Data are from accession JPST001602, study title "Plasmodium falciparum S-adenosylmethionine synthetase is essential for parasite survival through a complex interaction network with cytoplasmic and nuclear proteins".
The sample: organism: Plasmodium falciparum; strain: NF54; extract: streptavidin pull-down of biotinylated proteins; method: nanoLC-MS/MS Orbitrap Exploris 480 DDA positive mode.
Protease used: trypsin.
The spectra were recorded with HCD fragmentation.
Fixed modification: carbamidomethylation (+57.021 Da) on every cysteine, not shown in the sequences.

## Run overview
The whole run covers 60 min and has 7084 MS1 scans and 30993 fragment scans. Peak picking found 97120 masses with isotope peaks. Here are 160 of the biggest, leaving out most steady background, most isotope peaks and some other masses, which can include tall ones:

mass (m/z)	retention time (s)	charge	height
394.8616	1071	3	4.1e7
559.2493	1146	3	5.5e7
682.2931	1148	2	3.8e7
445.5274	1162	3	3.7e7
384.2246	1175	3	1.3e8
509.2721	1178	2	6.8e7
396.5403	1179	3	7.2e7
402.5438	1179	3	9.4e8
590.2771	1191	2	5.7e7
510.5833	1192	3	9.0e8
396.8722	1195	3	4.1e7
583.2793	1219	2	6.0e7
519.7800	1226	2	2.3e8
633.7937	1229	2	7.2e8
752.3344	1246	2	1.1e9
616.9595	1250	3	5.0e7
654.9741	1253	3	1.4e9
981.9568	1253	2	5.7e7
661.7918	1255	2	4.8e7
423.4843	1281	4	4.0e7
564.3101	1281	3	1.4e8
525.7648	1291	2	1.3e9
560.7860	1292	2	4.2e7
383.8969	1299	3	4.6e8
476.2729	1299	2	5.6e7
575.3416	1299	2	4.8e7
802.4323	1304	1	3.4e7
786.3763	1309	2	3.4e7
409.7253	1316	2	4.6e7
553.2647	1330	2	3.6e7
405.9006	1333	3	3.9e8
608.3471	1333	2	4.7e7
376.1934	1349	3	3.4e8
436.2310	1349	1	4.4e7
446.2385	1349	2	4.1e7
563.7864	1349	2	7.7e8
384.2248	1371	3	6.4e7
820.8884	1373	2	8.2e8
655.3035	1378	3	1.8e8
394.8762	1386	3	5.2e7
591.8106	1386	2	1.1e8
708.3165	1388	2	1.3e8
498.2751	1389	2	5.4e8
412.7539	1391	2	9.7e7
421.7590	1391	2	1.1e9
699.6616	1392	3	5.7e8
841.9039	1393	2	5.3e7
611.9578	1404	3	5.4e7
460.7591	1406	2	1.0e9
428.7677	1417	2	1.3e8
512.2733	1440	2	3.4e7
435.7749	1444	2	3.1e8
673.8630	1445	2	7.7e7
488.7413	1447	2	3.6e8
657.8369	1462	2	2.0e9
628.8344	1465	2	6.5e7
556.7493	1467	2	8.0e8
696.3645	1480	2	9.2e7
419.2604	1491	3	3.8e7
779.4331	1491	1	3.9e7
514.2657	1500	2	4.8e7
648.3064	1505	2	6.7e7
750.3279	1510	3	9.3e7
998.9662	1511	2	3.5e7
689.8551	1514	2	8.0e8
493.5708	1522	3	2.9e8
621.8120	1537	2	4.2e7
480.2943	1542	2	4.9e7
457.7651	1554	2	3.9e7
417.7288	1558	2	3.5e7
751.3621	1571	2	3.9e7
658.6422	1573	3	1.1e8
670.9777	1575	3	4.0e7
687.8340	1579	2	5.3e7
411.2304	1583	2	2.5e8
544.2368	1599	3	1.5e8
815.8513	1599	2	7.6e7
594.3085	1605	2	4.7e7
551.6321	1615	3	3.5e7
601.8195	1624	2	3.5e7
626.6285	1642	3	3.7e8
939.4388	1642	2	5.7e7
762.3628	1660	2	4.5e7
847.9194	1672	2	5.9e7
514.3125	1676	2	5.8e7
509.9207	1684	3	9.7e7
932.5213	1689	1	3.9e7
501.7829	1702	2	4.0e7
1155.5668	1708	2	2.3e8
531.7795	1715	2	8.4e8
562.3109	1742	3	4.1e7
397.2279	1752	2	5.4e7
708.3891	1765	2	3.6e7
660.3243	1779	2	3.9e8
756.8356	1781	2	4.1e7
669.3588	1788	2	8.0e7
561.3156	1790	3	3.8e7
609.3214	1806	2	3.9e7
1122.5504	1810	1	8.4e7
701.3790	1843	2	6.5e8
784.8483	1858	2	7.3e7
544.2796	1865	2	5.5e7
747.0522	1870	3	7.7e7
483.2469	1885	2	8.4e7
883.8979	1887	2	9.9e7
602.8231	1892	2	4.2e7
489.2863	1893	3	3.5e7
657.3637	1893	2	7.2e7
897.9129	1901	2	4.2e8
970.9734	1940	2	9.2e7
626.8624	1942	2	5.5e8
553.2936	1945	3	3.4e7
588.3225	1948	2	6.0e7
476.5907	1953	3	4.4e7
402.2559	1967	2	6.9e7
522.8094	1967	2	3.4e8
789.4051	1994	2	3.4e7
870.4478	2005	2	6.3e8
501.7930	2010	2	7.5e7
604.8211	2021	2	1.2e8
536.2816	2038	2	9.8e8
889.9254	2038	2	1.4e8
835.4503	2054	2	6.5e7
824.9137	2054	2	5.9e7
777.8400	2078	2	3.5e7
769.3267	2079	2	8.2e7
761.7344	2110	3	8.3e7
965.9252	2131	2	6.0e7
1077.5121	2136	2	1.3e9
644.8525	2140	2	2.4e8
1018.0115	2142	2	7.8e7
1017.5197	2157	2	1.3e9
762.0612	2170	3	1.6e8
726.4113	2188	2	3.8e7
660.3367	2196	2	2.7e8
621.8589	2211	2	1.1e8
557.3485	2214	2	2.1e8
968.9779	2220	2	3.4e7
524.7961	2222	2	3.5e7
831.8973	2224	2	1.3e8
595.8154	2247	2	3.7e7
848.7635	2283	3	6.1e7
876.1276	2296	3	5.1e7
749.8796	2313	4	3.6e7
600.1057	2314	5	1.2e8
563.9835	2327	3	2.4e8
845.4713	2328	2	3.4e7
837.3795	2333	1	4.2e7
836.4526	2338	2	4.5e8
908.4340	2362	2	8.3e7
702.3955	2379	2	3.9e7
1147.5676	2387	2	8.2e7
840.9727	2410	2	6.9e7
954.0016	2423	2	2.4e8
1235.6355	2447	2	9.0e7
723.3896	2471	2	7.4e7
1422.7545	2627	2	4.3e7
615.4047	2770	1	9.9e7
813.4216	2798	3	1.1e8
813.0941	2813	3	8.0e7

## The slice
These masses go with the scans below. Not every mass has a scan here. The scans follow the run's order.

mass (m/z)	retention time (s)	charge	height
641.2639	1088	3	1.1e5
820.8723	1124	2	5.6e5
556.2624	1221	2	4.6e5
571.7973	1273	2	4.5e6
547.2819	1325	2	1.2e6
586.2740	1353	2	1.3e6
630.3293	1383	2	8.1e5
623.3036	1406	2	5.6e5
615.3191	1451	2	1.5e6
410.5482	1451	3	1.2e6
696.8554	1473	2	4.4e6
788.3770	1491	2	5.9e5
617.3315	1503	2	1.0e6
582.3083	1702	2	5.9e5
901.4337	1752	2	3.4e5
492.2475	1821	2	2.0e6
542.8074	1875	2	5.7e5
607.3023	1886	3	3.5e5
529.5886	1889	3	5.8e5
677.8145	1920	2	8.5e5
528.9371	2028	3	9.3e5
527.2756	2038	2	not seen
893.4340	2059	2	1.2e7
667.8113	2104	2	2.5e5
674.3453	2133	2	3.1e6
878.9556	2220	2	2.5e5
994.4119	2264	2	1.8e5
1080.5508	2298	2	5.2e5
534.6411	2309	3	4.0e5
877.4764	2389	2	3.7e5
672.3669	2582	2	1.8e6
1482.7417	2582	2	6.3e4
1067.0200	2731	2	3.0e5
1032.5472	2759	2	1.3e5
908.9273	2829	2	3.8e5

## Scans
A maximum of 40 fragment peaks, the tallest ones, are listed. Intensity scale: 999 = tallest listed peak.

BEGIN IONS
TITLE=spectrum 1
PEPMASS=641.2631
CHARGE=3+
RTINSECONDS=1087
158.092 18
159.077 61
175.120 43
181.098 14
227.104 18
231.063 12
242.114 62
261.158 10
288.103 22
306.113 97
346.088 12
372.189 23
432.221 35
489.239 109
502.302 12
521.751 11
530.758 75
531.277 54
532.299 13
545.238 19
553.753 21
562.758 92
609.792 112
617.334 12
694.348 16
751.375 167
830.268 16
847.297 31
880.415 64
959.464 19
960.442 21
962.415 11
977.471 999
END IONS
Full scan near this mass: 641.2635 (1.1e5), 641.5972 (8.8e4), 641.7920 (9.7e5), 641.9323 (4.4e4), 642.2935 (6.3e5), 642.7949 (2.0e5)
First choice: NSYHDDDLDDDDIQNK (probable)
Annotated peaks:
| m/z | ion |
|---|---|
| 847.297 | b7 |
| 372.189 | y3-NH3 |
| 830.268 | b7-NH3 |
| 617.334 | y5 |
| 502.302 | y4 |
| 962.415 | y8 |
| 261.158 | y2 |
Probably co-isolated: SAM[Oxidation]PEGYVQER/2 at m/z 641.79, with b2 159.077, y1 175.120, b3 306.113, y3 432.221, y6 751.375, y8 977.471

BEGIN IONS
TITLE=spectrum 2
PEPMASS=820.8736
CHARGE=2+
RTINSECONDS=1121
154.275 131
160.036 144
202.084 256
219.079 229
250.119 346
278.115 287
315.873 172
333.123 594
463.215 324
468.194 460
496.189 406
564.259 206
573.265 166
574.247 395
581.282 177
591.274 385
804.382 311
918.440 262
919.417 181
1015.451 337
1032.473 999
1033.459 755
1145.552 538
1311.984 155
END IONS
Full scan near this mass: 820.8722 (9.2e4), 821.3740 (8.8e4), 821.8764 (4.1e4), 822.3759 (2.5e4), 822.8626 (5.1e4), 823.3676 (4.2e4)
First choice: MSNYINNNVQDNSK (confident)
Annotated peaks:
| m/z | ion |
|---|---|
| 1032.473 | y9 |
| 333.123 | b3 |
| 1145.552 | y10 |
| 468.194 | a4 |
| 496.189 | b4 |
| 574.247 | y5-NH3 |
| 591.274 | y5 |
| 250.119 | int NY-CO |
| 1015.451 | y9-NH3 |
| 463.215 | y4 |
| 804.382 | y7 |
| 278.115 | int NY |
| 918.440 | y8 |
| 202.084 | int SN |
| 219.079 | b2 |
| 573.265 | y5-H2O |

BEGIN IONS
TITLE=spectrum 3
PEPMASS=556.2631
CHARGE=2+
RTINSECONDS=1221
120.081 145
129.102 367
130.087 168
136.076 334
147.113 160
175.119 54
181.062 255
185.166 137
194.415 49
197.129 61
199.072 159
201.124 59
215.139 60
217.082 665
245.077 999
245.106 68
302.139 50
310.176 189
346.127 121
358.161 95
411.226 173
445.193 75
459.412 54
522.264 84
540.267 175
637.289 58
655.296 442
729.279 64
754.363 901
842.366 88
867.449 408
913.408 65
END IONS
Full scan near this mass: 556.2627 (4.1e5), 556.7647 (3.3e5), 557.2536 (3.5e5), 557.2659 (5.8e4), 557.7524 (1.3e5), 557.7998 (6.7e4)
First choice: DEIVDETYK (confident)
Annotated peaks:
| m/z | ion |
|---|---|
| 245.077 | b2 |
| 754.363 | y6 |
| 217.082 | a2 |
| 655.296 | y5 |
| 867.449 | y7 |
| 129.102 | y1-H2O |
| 136.076 | imm(Y) |
| 310.176 | y2 |
| 540.267 | y4 |
| 411.226 | y3 |
| 130.087 | y1-NH3 |
| 147.113 | y1 |
| 346.127 | int DET |
| 358.161 | b3 |
| 445.193 | int VDET |
| 637.289 | y5-H2O |

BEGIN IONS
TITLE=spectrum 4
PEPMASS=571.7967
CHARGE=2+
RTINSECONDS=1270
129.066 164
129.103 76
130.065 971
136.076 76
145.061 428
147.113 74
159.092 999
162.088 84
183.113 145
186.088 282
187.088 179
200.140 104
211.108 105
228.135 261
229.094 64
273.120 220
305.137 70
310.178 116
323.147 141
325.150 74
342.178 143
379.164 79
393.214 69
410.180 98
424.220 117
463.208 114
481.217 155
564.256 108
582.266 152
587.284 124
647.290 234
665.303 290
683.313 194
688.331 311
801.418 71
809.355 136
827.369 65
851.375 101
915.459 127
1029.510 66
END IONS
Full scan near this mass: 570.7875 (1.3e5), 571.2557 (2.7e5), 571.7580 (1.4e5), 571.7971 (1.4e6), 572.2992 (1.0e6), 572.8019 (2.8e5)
First choice: LNNITYNYK (confident)
Annotated peaks:
| m/z | ion |
|---|---|
| 688.331 | y5 |
| 228.135 | b2 |
| 342.178 | b3 |
| 915.459 | y7 |
| 587.284 | y4 |
| 424.220 | y3 |
| 310.178 | y2 |
| 211.108 | b2-NH3 |
| 200.140 | a2 |
| 379.164 | int TYN |
| 136.076 | imm(Y) |
| 129.103 | y1-H2O |
| 325.150 | b3-NH3 |
| 147.113 | y1 |
| 801.418 | y6 |
| 1029.510 | y8 |

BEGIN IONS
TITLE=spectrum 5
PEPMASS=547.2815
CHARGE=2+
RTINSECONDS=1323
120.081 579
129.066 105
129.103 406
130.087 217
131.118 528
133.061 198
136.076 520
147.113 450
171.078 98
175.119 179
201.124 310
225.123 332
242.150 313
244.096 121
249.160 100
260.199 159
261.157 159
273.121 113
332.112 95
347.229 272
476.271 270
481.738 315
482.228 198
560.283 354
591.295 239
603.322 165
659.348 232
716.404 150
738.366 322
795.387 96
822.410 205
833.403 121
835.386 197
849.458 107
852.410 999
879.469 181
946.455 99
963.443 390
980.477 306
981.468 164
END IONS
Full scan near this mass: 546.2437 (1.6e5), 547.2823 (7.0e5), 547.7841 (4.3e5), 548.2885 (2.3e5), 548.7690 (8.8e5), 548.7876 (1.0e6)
First choice: IQNFDESIK (confident)
Annotated peaks:
| m/z | ion |
|---|---|
| 852.410 | y7 |
| 120.081 | imm(F) |
| 147.113 | y1 |
| 129.103 | y1-H2O |
| 963.443 | y8-NH3 |
| 225.123 | b2-NH3 |
| 738.366 | y6 |
| 242.150 | b2 |
| 201.124 | int SI |
| 980.477 | y8 |
| 347.229 | y3 |
| 476.271 | y4 |
| 591.295 | y5 |
| 130.087 | y1-NH3 |
| 482.228 | y8-NH3++ |
| 835.386 | y7-NH3 |
| 260.199 | y2 |

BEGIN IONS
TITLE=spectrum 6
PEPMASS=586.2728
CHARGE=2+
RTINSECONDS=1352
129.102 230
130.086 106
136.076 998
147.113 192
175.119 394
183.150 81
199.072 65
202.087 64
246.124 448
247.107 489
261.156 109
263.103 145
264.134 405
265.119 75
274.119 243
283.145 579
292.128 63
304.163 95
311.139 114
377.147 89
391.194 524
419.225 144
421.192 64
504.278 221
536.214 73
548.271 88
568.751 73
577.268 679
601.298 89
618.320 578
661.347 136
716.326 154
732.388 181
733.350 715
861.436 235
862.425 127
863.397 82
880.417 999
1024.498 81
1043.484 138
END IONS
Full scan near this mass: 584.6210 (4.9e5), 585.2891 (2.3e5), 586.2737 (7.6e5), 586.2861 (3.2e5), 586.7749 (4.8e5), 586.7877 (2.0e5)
First choice: QYFDNISER (confident)
Annotated peaks:
| m/z | ion |
|---|---|
| 880.417 | y7 |
| 136.076 | imm(Y) |
| 733.350 | y6 |
| 577.268 | precursor-H2O++ |
| 618.320 | y5 |
| 391.194 | y3 |
| 264.134 | a2 |
| 175.119 | y1 |
| 274.119 | b2-H2O |
| 504.278 | y4 |
| 716.326 | y6-NH3 |
| 263.103 | int FD |
| 1043.484 | y8 |
| 304.163 | y2 |
| 601.298 | y5-NH3 |
| 377.147 | int FDN |
| 863.397 | y7-NH3 |
| 536.214 | b4-H2O |
| 421.192 | b3-H2O |
| 292.128 | b2 |
Probably co-isolated: FYEALESANK/2 at m/z 586.29, with y1 147.113, y2 261.156, b2 311.139, y4 419.225, y5 548.271, y7 732.388, y8 861.436, y9 1024.498

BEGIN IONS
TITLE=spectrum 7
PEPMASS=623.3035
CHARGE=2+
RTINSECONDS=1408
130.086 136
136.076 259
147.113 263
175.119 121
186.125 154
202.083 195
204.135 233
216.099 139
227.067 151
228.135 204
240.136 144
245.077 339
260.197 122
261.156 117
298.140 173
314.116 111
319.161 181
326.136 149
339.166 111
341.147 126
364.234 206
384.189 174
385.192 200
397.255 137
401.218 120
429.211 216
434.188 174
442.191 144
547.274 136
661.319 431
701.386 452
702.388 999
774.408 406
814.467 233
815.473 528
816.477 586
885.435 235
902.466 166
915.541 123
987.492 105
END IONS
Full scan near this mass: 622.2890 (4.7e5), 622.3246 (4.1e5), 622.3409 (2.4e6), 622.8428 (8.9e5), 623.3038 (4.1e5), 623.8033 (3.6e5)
First choice: EDVQINLDDGK (confident)
Annotated peaks:
| m/z | ion |
|---|---|
| 661.319 | y6 |
| 774.408 | y7 |
| 245.077 | b2 |
| 147.113 | y1 |
| 885.435 | y8-NH3 |
| 204.135 | y2 |
| 319.161 | y3 |
| 434.188 | y4 |
| 902.466 | y8 |
| 186.125 | y2-H2O |
| 227.067 | b2-H2O |
| 326.136 | b3-H2O |
| 130.086 | y1-NH3 |
| 547.274 | y5 |
Probably co-isolated: AGSNVLPENTLK/2 at m/z 621.84, with b3 216.099, y2 260.197, b5 429.211, y6 701.386, y7 814.467

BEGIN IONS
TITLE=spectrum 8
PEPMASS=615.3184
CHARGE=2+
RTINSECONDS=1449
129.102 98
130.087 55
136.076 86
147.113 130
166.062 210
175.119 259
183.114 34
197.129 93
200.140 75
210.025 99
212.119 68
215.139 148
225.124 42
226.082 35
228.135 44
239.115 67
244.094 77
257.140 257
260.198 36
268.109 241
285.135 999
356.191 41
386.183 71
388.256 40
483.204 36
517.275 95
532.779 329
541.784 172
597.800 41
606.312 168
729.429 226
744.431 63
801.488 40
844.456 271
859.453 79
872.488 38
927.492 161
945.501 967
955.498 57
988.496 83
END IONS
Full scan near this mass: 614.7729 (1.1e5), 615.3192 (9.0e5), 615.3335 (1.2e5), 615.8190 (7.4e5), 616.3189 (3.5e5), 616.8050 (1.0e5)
First choice: FHTDIVLNDR (confident)
Annotated peaks:
| m/z | ion |
|---|---|
| 285.135 | b2 |
| 945.501 | y8 |
| 532.779 | y9-H2O++ |
| 844.456 | y7 |
| 175.119 | y1 |
| 257.140 | a2 |
| 729.429 | y6 |
| 541.784 | y9++ |
| 606.312 | precursor-H2O++ |
| 927.492 | y8-H2O |
| 517.275 | y4 |
| 200.140 | int LN-CO |
| 386.183 | b3 |
| 239.115 | int HT |
| 228.135 | int LN |
| 483.204 | b4-H2O |

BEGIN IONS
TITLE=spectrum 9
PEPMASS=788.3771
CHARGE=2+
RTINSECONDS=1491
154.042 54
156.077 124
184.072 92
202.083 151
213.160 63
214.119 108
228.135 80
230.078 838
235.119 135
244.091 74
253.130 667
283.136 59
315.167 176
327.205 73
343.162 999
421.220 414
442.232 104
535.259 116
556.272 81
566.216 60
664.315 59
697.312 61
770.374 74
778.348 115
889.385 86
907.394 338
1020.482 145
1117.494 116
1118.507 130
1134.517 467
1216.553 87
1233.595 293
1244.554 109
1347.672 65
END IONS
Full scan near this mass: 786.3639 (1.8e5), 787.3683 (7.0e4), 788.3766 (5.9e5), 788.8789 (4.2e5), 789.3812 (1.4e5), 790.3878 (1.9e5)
First choice: NDIVNIENENPAPH (confident)
Annotated peaks:
| m/z | ion |
|---|---|
| 343.162 | b3 |
| 230.078 | b2 |
| 253.130 | y2 |
| 1134.517 | y10 |
| 421.220 | y4 |
| 907.394 | y8 |
| 1233.595 | y11 |
| 315.167 | a3 |
| 202.083 | a2 |
| 1020.482 | y9 |
| 235.119 | y2-H2O |
| 156.077 | y1 |
| 535.259 | y5 |
| 1117.494 | y10-NH3 |
| 778.348 | y7 |
| 214.119 | int VN |
| 442.232 | b4 |
| 1216.553 | y11-NH3 |
| 889.385 | y8-H2O |
| 556.272 | b5 |
| 228.135 | int NI |
| 244.091 | int EN |
| 327.205 | int IVN |
| 213.160 | int IV |
| 664.315 | y6 |

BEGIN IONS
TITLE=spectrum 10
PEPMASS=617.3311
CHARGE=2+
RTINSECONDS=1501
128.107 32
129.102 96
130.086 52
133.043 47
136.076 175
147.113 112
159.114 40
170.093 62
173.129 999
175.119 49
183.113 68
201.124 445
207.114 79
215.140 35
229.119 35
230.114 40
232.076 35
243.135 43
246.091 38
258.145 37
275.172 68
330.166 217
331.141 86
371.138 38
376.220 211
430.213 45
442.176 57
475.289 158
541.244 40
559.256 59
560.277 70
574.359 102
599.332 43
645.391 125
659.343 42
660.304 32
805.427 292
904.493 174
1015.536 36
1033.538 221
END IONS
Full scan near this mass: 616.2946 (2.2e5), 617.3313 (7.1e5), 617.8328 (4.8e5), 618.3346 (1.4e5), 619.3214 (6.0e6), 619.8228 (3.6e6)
First choice: not identified

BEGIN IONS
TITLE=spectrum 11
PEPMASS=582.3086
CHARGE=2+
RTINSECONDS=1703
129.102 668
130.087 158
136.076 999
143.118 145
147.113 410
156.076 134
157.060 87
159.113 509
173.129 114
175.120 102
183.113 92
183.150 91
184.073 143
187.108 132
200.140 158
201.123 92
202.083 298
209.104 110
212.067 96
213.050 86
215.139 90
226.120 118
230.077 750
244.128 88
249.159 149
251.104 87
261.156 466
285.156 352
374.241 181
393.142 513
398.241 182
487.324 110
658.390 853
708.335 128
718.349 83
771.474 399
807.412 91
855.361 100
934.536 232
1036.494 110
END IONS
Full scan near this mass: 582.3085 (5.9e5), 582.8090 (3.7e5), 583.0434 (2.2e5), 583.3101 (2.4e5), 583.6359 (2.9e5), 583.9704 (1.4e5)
First choice: NDYIGNLINK (confident)
Annotated peaks:
| m/z | ion |
|---|---|
| 136.076 | imm(Y) |
| 658.390 | y6 |
| 230.077 | b2 |
| 129.102 | y1-H2O |
| 393.142 | b3 |
| 261.156 | y2 |
| 147.113 | y1 |
| 771.474 | y7 |
| 285.156 | int IGN |
| 202.083 | a2 |
| 934.536 | y8 |
| 398.241 | int IGNL |
| 374.241 | y3 |
| 130.087 | y1-NH3 |
| 487.324 | y4 |
| 212.067 | b2-H2O |
| 244.128 | y2-NH3 |
| 213.050 | b2-NH3 |

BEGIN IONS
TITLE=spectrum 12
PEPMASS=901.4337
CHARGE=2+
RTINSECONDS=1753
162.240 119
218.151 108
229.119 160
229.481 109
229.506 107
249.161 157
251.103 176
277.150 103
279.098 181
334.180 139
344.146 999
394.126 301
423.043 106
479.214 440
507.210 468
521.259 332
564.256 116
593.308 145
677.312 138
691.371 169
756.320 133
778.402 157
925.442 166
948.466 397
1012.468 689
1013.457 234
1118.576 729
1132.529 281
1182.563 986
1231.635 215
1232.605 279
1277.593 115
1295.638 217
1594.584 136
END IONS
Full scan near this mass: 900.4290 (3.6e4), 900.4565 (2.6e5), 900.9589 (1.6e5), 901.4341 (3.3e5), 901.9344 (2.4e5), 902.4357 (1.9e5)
First choice: IDDYIGISM[Oxidation]SGITSDAK (confident)
Annotated peaks:
| m/z | ion |
|---|---|
| 344.146 | b3 |
| 1182.563 | y12 |
| 1118.576 | y12-CH4SO |
| 1012.468 | y10 |
| 507.210 | b4 |
| 479.214 | a4 |
| 948.466 | y10-CH4SO |
| 521.259 | y5 |
| 394.126 | int DDY |
| 1295.638 | y13 |
| 279.098 | int DY |
| 251.103 | int DY-CO |
| 691.371 | y7 |
| 925.442 | y9 |
| 229.119 | b2 |
| 778.402 | y8 |
| 334.180 | int YIG |
| 677.312 | b6 |
| 218.151 | y2 |

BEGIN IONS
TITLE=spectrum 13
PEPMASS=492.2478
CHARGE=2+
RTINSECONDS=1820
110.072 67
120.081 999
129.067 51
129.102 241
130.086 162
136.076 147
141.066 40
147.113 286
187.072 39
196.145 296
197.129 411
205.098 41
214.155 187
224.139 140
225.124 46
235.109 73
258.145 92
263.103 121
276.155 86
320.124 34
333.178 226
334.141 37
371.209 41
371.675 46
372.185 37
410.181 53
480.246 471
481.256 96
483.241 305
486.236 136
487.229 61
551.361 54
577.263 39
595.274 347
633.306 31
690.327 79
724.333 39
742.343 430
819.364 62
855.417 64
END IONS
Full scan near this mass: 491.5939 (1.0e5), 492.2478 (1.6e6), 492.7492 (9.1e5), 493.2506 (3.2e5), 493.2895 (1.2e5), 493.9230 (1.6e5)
First choice: QLFDFGEK (confident)
Annotated peaks:
| m/z | ion |
|---|---|
| 120.081 | imm(F) |
| 480.246 | y4 |
| 742.343 | y6 |
| 595.274 | y5 |
| 483.241 | precursor-H2O++ |
| 147.113 | y1 |
| 129.102 | y1-H2O |
| 333.178 | y3 |
| 214.155 | a2 |
| 130.086 | y1-NH3 |
| 224.139 | b2-H2O |
| 486.236 | b4-H2O |
| 263.103 | int FD |
| 258.145 | y2-H2O |
| 276.155 | y2 |
| 690.327 | b6-H2O |
| 235.109 | int FD-CO |
| 819.364 | b7-H2O |
| 225.124 | b2-NH3 |
| 371.675 | y6++ |
| 371.209 | b3-H2O |
| 205.098 | int FG |
| 577.263 | y5-H2O |
| 724.333 | y6-H2O |
| 187.072 | int GE |
| 334.141 | int FGE |
| 320.124 | int DFG |
| 633.306 | b5-H2O |

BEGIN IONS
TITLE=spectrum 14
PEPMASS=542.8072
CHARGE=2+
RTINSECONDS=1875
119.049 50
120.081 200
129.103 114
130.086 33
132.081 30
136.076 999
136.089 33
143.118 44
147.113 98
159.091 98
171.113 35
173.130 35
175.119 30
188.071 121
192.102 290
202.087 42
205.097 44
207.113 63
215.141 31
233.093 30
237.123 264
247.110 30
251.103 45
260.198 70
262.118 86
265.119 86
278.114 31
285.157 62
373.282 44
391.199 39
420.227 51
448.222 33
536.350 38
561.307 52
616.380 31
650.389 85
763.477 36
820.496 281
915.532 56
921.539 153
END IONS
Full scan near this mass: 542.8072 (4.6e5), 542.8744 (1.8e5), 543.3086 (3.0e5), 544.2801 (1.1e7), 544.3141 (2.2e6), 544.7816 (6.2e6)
First choice: YTGINYLLK (confident)
Annotated peaks:
| m/z | ion |
|---|---|
| 136.076 | imm(Y) |
| 820.496 | y7 |
| 237.123 | a2 |
| 921.539 | y8 |
| 129.103 | y1-H2O |
| 147.113 | y1 |
| 265.119 | b2 |
| 650.389 | y5 |
| 260.198 | y2 |
| 285.157 | int GIN |
| 373.282 | y3 |
| 143.118 | int GI-CO |
| 391.199 | int INY |
| 536.350 | y4 |
| 763.477 | y6 |
| 171.113 | int GI |
| 130.086 | y1-NH3 |
| 448.222 | int GINY |
| 278.114 | int NY |
| 247.110 | b2-H2O |

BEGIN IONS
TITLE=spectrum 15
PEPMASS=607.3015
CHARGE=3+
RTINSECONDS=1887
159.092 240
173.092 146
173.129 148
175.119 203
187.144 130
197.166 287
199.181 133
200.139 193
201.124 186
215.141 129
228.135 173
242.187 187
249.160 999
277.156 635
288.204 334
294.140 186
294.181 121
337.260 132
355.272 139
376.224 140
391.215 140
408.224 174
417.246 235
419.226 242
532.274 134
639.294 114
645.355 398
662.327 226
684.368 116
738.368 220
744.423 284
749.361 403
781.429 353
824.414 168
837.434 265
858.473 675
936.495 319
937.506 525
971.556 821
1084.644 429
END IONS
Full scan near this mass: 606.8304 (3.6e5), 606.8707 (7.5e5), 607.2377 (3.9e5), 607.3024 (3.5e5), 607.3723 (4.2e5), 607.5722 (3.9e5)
First choice: SSENIHEELPYINFK (likely)
Annotated peaks:
| m/z | ion |
|---|---|
| 277.156 | y2-NH3 |
| 781.429 | y6 |
| 408.224 | y3 |
| 391.215 | y6++ |
| 294.181 | y2 |
| 684.368 | y5 |

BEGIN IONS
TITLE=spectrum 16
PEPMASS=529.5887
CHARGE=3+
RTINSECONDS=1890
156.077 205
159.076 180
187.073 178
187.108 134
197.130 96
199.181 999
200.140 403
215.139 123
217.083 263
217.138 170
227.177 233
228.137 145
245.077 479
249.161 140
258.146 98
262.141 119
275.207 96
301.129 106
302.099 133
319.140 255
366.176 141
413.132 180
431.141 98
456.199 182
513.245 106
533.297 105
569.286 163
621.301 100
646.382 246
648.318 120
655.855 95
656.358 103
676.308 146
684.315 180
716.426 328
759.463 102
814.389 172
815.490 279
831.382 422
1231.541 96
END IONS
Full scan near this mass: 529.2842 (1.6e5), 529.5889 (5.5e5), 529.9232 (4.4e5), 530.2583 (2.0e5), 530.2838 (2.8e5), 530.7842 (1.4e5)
First choice: IIEGEDVFDLHYH (confident)
Annotated peaks:
| m/z | ion |
|---|---|
| 199.181 | a2 |
| 831.382 | y6 |
| 319.140 | y2 |
| 227.177 | b2 |
| 156.077 | y1 |
| 456.199 | y3 |
| 684.315 | y5 |
| 569.286 | y4 |
| 366.176 | int DLH |
| 302.099 | int GED |
| 513.245 | int FDLH |
| 301.129 | y2-H2O |
| 431.141 | int EGED |
| 1231.541 | y10 |

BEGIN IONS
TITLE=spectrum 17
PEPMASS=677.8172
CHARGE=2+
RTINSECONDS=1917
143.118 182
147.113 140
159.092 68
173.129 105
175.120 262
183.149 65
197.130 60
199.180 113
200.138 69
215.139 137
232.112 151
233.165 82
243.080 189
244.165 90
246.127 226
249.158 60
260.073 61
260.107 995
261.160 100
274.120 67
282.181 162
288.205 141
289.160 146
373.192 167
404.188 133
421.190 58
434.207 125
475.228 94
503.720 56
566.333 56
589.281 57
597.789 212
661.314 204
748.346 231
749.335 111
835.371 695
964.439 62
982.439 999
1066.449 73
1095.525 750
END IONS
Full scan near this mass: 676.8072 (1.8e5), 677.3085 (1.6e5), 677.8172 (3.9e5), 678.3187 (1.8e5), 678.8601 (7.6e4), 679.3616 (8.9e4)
First choice: VCIFSSWAGGDR (confident)
Annotated peaks:
| m/z | ion |
|---|---|
| 982.439 | y9 |
| 260.107 | b2 |
| 1095.525 | y10 |
| 835.371 | y8 |
| 175.120 | y1 |
| 748.346 | y7 |
| 246.127 | int CI-CO |
| 373.192 | b3 |
| 232.112 | a2 |
| 404.188 | y4 |
| 261.160 | int IF |
| 475.228 | y5 |
| 233.165 | int IF-CO |
| 159.092 | imm(W) |
| 274.120 | int CI |
| 964.439 | y9-H2O |
| 421.190 | int CIF |
| 589.281 | b5-H2O |

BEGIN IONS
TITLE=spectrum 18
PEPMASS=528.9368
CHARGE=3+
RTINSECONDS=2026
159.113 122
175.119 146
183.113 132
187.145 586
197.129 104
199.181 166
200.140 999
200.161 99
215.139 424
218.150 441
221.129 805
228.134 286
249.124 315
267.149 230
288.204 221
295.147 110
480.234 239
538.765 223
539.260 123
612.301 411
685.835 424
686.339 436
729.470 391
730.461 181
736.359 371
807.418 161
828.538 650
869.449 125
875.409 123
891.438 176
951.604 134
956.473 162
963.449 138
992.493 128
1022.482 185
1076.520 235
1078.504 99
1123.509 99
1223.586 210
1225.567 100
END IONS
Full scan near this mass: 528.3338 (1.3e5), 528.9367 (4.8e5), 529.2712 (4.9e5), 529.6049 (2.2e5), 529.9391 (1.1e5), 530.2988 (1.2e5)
First choice: ITFFIDRPDMMAK (confident)
Annotated peaks:
| m/z | ion |
|---|---|
| 200.140 | y2-H2O |
| 187.145 | a2 |
| 218.150 | y2 |
| 686.339 | y11++ isotope |
| 215.139 | b2 |
| 685.835 | y11++ |
| 612.301 | y10++ |
| 736.359 | y12++ |
| 480.234 | y4 |
| 1076.520 | y9 |
| 538.765 | y9++ |
| 1223.586 | y10 |
| 963.449 | y8 |
| 197.129 | b2-H2O |

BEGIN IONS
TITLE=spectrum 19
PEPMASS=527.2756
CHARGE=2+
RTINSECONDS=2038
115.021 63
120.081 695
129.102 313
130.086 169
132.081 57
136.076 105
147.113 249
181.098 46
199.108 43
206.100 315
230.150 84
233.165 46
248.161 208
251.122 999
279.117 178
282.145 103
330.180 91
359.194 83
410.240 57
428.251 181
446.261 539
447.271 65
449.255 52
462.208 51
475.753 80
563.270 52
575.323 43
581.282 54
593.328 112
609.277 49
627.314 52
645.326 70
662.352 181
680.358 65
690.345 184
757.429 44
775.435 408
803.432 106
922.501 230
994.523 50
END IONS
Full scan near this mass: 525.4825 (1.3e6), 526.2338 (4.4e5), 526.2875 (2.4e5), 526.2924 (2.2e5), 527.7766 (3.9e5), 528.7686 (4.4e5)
First choice: MFLWMVAR (possible); FMLESNKGK (unlikely)
Another sequence also explains some of the peaks.
Annotated peaks (first sequence):
| m/z | ion |
|---|---|
| 251.122 | a2 |
| 120.081 | imm(F) |
| 775.435 | y6 |
| 922.501 | y7 |
| 662.352 | y5 |
| 279.117 | b2 |
| 645.326 | y5-NH3 |

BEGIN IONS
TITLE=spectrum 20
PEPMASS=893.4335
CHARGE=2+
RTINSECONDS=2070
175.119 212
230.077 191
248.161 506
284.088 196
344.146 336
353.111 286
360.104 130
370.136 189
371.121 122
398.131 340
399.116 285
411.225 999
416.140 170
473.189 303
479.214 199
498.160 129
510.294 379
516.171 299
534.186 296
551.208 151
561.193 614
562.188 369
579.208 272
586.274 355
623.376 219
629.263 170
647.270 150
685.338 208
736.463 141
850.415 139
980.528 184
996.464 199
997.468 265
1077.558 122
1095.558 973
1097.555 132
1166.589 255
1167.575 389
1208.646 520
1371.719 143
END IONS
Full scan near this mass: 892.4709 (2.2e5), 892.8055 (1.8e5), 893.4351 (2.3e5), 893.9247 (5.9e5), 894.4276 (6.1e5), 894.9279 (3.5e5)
Compared with scan 12, the neutral mass is about 16.00 Da lighter. The peaks in common include that scan's b3. Moved by the same mass: scan 12's y10 to 996.464, y12 to 1166.589.
First choice: IDDYIGISMSGITSDAK (possible)
Annotated peaks:
| m/z | ion |
|---|---|
| 344.146 | b3 |
| 1166.589 | y12 |
| 996.464 | y10 |

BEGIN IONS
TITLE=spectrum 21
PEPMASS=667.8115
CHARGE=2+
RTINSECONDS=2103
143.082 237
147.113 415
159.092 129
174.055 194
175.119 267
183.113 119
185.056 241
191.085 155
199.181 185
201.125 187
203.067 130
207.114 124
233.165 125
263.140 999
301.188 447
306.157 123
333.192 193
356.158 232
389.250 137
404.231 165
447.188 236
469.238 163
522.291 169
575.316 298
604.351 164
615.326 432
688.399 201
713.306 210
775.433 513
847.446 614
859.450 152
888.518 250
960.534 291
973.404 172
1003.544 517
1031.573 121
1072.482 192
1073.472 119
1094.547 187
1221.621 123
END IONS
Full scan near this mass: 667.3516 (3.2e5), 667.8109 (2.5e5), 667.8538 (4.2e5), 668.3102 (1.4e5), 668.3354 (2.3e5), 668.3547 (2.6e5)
First choice: no peptide assigned

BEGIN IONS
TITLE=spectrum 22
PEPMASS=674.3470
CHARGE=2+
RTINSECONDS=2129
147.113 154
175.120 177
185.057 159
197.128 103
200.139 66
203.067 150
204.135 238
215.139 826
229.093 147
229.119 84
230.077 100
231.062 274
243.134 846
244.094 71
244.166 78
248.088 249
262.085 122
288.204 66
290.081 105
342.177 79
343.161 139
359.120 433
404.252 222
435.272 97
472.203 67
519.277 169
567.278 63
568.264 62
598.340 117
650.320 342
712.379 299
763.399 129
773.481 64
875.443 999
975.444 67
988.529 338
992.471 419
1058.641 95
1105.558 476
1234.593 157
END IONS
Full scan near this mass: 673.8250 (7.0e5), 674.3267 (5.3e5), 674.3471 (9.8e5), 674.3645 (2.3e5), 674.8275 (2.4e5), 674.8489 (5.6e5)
First choice: IEIDNLMDSIGK (confident)
Annotated peaks:
| m/z | ion |
|---|---|
| 243.134 | b2 |
| 215.139 | a2 |
| 1105.558 | y10 |
| 992.471 | y9 |
| 650.320 | y6 |
| 204.135 | y2 |
| 404.252 | y4 |
| 519.277 | y5 |
| 185.057 | int DS-H2O |
| 1234.593 | y11 |
| 147.113 | y1 |
| 203.067 | int DS |
| 343.161 | int IDN |
| 763.399 | y7 |
| 230.077 | int DN |
| 229.119 | int ID |
| 975.444 | y9-NH3 |
| 567.278 | b5-H2O |
| 568.264 | b5-NH3 |
Probably co-isolated: DDQIYNYFLR/2 at m/z 673.83, with y1 175.120, b2 231.062, y2 288.204, b3 359.120, y3 435.272, b4 472.203, y4 598.340, y5 712.379, y6 875.443, y7 988.529

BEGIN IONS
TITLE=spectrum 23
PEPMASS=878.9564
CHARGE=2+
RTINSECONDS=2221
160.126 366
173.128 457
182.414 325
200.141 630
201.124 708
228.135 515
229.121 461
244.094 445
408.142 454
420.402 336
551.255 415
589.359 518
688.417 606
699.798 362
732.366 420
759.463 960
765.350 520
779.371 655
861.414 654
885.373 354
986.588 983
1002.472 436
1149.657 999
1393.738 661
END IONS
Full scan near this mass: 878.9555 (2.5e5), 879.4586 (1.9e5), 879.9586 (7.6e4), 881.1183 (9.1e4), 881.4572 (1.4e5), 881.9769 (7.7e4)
First choice: ISYDEYNLAVDTIIK (confident)
Annotated peaks:
| m/z | ion |
|---|---|
| 1149.657 | y10 |
| 986.588 | y9 |
| 759.463 | y7 |
| 201.124 | b2 |
| 1393.738 | y12 |
| 200.141 | int NL-CO |
| 688.417 | y6 |
| 589.359 | y5 |
| 228.135 | int NL |
| 173.128 | a2 |
| 408.142 | int YDE |
| 885.373 | b7 |

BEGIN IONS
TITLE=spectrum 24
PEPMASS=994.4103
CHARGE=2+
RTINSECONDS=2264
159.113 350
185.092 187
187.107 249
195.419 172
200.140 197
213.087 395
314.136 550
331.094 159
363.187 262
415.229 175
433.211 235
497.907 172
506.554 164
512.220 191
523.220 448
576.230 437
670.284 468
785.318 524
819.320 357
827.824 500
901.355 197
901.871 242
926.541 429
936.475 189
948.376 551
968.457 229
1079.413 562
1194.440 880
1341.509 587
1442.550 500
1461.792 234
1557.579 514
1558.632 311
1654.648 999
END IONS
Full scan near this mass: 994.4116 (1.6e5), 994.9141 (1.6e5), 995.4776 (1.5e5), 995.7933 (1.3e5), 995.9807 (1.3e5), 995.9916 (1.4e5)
First choice: VSFPDTFDMYDFCSEK (confident)
Annotated peaks:
| m/z | ion |
|---|---|
| 1654.648 | y13 |
| 1194.440 | y9 |
| 1341.509 | y10 |
| 1079.413 | y8 |
| 948.376 | y7 |
| 314.136 | int PDT |
| 785.318 | y6 |
| 1557.579 | y12 |
| 1442.550 | y11 |
| 827.824 | y13++ |
| 670.284 | y5 |
| 523.220 | y4 |
| 576.230 | int PDTFD |
| 213.087 | int PD |
| 159.113 | a2 |
| 363.187 | y3 |
| 187.107 | b2 |
| 901.355 | y14++ |
| 185.092 | int PD-CO |

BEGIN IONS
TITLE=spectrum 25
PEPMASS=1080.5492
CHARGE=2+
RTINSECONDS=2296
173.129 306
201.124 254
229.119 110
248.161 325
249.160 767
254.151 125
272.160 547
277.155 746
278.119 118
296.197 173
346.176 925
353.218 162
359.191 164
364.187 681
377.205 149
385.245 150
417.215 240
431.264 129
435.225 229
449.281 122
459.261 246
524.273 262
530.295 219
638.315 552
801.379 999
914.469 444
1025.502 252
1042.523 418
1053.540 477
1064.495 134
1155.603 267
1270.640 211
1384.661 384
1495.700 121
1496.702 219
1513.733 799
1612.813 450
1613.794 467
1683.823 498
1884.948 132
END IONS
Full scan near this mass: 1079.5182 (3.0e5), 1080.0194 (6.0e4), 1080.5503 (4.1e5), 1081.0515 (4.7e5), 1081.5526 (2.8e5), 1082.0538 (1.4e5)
First choice: YLSIAVENDIQIYNFETK (confident)
Annotated peaks:
| m/z | ion |
|---|---|
| 801.379 | y6 |
| 346.176 | b3-H2O |
| 1513.733 | y12 |
| 249.160 | a2 |
| 277.155 | b2 |
| 364.187 | b3 |
| 638.315 | y5 |
| 272.160 | int SIA |
| 1683.823 | y14 |
| 914.469 | y7 |
| 1042.523 | y8 |
| 1384.661 | y11 |
| 248.161 | y2 |
| 173.129 | int LS-CO |
| 1155.603 | y9 |
| 524.273 | y4 |
| 201.124 | int LS |
| 1025.502 | y8-NH3 |
| 459.261 | b4-H2O |
| 1496.702 | y12-NH3 |
| 530.295 | b5-H2O |
| 1270.640 | y10 |
| 359.191 | y3-H2O |
| 385.245 | int LSIA |
| 377.205 | y3 |
| 254.151 | int SIA-H2O |
| 1495.700 | y12-H2O |
| 229.119 | int VE |

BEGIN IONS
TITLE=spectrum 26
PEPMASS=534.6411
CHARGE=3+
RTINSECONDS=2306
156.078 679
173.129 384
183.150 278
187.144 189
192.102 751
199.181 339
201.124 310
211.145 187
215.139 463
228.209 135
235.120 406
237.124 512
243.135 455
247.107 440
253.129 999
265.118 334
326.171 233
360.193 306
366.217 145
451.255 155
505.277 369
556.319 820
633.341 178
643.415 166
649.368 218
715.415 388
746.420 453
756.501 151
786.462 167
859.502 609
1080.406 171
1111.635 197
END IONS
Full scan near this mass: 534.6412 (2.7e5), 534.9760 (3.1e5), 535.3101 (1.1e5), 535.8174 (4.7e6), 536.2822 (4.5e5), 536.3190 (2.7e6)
First choice: YTLIPIDHGLILPH (confident)
Annotated peaks:
| m/z | ion |
|---|---|
| 253.129 | y2 |
| 556.319 | y10++ |
| 156.078 | y1 |
| 237.124 | a2 |
| 215.139 | int TL |
| 247.107 | b2-H2O |
| 235.120 | y2-H2O |
| 265.118 | b2 |
| 360.193 | b3-H2O |
| 183.150 | int IP-CO |
| 326.171 | int PID |
| 1111.635 | y10 |
| 187.144 | int TL-CO |
| 211.145 | int IP |
| 633.341 | int PIDHGL |
| 786.462 | y7 |
| 451.255 | y8++ |
| 366.217 | y3 |

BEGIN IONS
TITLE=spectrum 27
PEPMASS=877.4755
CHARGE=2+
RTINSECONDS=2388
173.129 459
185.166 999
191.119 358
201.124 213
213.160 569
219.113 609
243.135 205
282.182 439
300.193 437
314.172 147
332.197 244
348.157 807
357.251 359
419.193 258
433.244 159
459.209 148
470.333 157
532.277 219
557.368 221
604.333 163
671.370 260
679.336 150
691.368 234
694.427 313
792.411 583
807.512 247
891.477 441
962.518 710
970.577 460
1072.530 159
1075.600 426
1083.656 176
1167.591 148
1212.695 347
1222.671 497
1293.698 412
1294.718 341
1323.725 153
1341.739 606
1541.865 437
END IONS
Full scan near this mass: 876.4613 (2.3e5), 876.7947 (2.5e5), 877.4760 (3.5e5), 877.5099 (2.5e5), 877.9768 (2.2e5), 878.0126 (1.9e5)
First choice: FAEIAFLAVTSTEQVK (confident)
Annotated peaks:
| m/z | ion |
|---|---|
| 348.157 | b3 |
| 219.113 | b2 |
| 792.411 | y7 |
| 1222.671 | y11 |
| 891.477 | y8 |
| 1075.600 | y10 |
| 1293.698 | y12 |
| 191.119 | a2 |
| 332.197 | int IAF |
| 691.368 | y6 |
| 532.277 | b5 |
| 604.333 | y5 |
| 679.336 | b6 |
| 314.172 | int AEI |
Probably co-isolated: IVSIEEIYLHSLPIK/2 at m/z 877.51, with b2 213.160, b3 300.193, y3 357.251, y4 470.333, y5 557.368, y6 694.427, y7 807.512, y8 970.577, y9 1083.656, y10 1212.695, y11 1341.739, y13 1541.865

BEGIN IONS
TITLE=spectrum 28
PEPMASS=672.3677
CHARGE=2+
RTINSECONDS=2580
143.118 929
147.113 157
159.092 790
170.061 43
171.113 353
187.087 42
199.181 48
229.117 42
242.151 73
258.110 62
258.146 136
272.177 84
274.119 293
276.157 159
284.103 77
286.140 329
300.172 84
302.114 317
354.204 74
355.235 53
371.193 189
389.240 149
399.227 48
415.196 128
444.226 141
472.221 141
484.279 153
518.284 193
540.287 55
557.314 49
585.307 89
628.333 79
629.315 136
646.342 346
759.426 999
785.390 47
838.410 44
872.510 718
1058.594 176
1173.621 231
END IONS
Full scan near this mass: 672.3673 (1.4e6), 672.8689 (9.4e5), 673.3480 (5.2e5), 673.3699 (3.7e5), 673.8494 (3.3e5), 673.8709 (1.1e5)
First choice: GLDWLLQEIEK (confident)
Annotated peaks:
| m/z | ion |
|---|---|
| 759.426 | y6 |
| 143.118 | a2 |
| 159.092 | imm(W) |
| 872.510 | y7 |
| 171.113 | b2 |
| 646.342 | y5 |
| 286.140 | b3 |
| 302.114 | int DW |
| 274.119 | int DW-CO |
| 1173.621 | y9 |
| 518.284 | y4 |
| 371.193 | int LQE |
| 1058.594 | y8 |
| 276.157 | y2 |
| 147.113 | y1 |
| 484.279 | int LLQE |
| 389.240 | y3 |
| 444.226 | a4 |
| 472.221 | b4 |
| 258.146 | a3 |
| 629.315 | y5-NH3 |
| 415.196 | int LDW |
| 585.307 | b5 |
| 272.177 | int WL-CO |
| 300.172 | int WL |
| 628.333 | y5-H2O |
| 242.151 | int LQ |
| 258.110 | int QE |
| 355.235 | int LLQ |
| 557.314 | a5 |
| 229.117 | int LD |

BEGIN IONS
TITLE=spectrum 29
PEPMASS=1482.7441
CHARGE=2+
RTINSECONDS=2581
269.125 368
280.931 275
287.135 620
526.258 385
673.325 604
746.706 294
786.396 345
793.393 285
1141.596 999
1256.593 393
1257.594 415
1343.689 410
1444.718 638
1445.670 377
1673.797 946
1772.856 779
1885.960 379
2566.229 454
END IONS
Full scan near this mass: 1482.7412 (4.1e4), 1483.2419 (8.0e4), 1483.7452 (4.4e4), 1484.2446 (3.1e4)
First choice: ATNLPSNSFFIVTQTSN[Deamidated]GNALLFDYTK (probable)
Annotated peaks:
| m/z | ion |
|---|---|
| 1141.596 | y10 |
| 1673.797 | y15 |
| 1772.856 | y16 |
| 1444.718 | y13 |
| 287.135 | b3 |
| 673.325 | y5 |
| 1257.594 | y11 isotope |
| 1256.593 | y11 |
| 526.258 | y4 |
| 1885.960 | y17 |
| 269.125 | b3-H2O |
| 786.396 | y6 |

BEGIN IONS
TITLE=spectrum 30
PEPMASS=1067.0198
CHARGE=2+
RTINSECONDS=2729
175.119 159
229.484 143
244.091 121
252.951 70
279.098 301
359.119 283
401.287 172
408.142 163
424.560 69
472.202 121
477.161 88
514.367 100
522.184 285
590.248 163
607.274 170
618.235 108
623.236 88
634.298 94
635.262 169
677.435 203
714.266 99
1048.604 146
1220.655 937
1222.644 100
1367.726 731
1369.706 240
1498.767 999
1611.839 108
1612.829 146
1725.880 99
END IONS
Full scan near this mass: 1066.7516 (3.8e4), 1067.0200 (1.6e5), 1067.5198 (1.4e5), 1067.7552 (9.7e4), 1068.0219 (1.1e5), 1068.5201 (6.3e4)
First choice: YDENIMFGDEIEYIIIR (confident)
Annotated peaks:
| m/z | ion |
|---|---|
| 1498.767 | y12 |
| 1220.655 | y10 |
| 1367.726 | y11 |
| 279.098 | b2 |
| 522.184 | b4 |
| 359.119 | int DEN |
| 677.435 | y5 |
| 401.287 | y3 |
| 607.274 | a5 |
| 635.262 | b5 |
| 408.142 | b3 |
| 175.119 | y1 |
| 1048.604 | y8 |
| 1612.829 | y13 isotope |
| 472.202 | int DENI |
| 244.091 | int EN |
| 618.235 | b5-NH3 |
| 1611.839 | y13 |
| 514.367 | y4 |
| 1725.880 | y14 |

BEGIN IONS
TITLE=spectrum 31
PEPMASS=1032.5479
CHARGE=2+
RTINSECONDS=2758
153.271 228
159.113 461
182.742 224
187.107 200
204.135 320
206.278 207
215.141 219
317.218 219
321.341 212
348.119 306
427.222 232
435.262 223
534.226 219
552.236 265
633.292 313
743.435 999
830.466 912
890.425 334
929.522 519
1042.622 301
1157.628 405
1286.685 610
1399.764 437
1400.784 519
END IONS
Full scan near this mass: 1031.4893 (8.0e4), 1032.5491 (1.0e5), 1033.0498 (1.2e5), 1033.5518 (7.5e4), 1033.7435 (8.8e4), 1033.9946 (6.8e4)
First choice: SVYDSILEDIVSPSEIIGK (confident)
Annotated peaks:
| m/z | ion |
|---|---|
| 743.435 | y7 |
| 830.466 | y8 |
| 1286.685 | y12 |
| 929.522 | y9 |
| 159.113 | a2 |
| 1399.764 | y13 |
| 1157.628 | y11 |
| 204.135 | y2 |
| 1042.622 | y10 |
| 552.236 | b5 |
| 427.222 | int PSEI |
| 534.226 | b5-H2O |
| 317.218 | y3 |
| 187.107 | b2 |

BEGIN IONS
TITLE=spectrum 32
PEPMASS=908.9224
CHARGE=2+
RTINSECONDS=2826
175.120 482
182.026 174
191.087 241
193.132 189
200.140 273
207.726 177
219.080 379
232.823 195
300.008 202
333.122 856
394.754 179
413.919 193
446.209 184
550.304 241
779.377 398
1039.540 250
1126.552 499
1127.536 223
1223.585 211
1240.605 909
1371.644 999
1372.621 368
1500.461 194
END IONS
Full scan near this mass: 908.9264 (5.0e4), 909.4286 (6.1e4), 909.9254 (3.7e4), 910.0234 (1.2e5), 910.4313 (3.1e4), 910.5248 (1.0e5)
First choice: SMNIMNSFINDIFDR (confident)
Annotated peaks:
| m/z | ion |
|---|---|
| 1371.644 | y11 |
| 1240.605 | y10 |
| 333.122 | b3 |
| 1126.552 | y9 |
| 175.120 | y1 |
| 779.377 | y6 |
| 219.080 | b2 |
| 1039.540 | y8 |
| 191.087 | a2 |
| 550.304 | y4 |
| 1223.585 | y10-NH3 |
| 446.209 | b4 |

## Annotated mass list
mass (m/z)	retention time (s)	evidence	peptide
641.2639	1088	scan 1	NSYHDDDLDDDDIQNK
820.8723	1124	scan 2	MSNYINNNVQDNSK
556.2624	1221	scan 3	DEIVDETYK
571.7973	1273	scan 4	LNNITYNYK
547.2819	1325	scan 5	IQNFDESIK
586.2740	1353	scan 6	QYFDNISER
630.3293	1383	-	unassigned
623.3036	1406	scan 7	EDVQINLDDGK
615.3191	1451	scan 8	FHTDIVLNDR
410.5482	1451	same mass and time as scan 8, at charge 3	FHTDIVLNDR
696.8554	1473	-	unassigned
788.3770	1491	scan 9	NDIVNIENENPAPH
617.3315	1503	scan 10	unassigned
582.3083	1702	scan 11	NDYIGNLINK
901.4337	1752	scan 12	IDDYIGISM[Oxidation]SGITSDAK
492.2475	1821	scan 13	QLFDFGEK
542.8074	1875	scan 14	YTGINYLLK
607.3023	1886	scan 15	SSENIHEELPYINFK (uncertain)
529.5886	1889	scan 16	IIEGEDVFDLHYH
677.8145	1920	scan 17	VCIFSSWAGGDR
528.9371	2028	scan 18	ITFFIDRPDMMAK
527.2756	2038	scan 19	MFLWMVAR (only a guess)
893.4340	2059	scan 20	IDDYIGISMSGITSDAK (uncertain)
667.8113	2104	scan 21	unassigned
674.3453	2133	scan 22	IEIDNLMDSIGK
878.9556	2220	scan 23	ISYDEYNLAVDTIIK
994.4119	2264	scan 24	VSFPDTFDMYDFCSEK
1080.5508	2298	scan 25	YLSIAVENDIQIYNFETK
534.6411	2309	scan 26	YTLIPIDHGLILPH
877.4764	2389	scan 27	FAEIAFLAVTSTEQVK
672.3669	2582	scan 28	GLDWLLQEIEK
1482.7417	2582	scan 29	ATNLPSNSFFIVTQTSN[Deamidated]GNALLFDYTK
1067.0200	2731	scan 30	YDENIMFGDEIEYIIIR
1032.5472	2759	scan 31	SVYDSILEDIVSPSEIIGK
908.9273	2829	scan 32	SMNIMNSFINDIFDR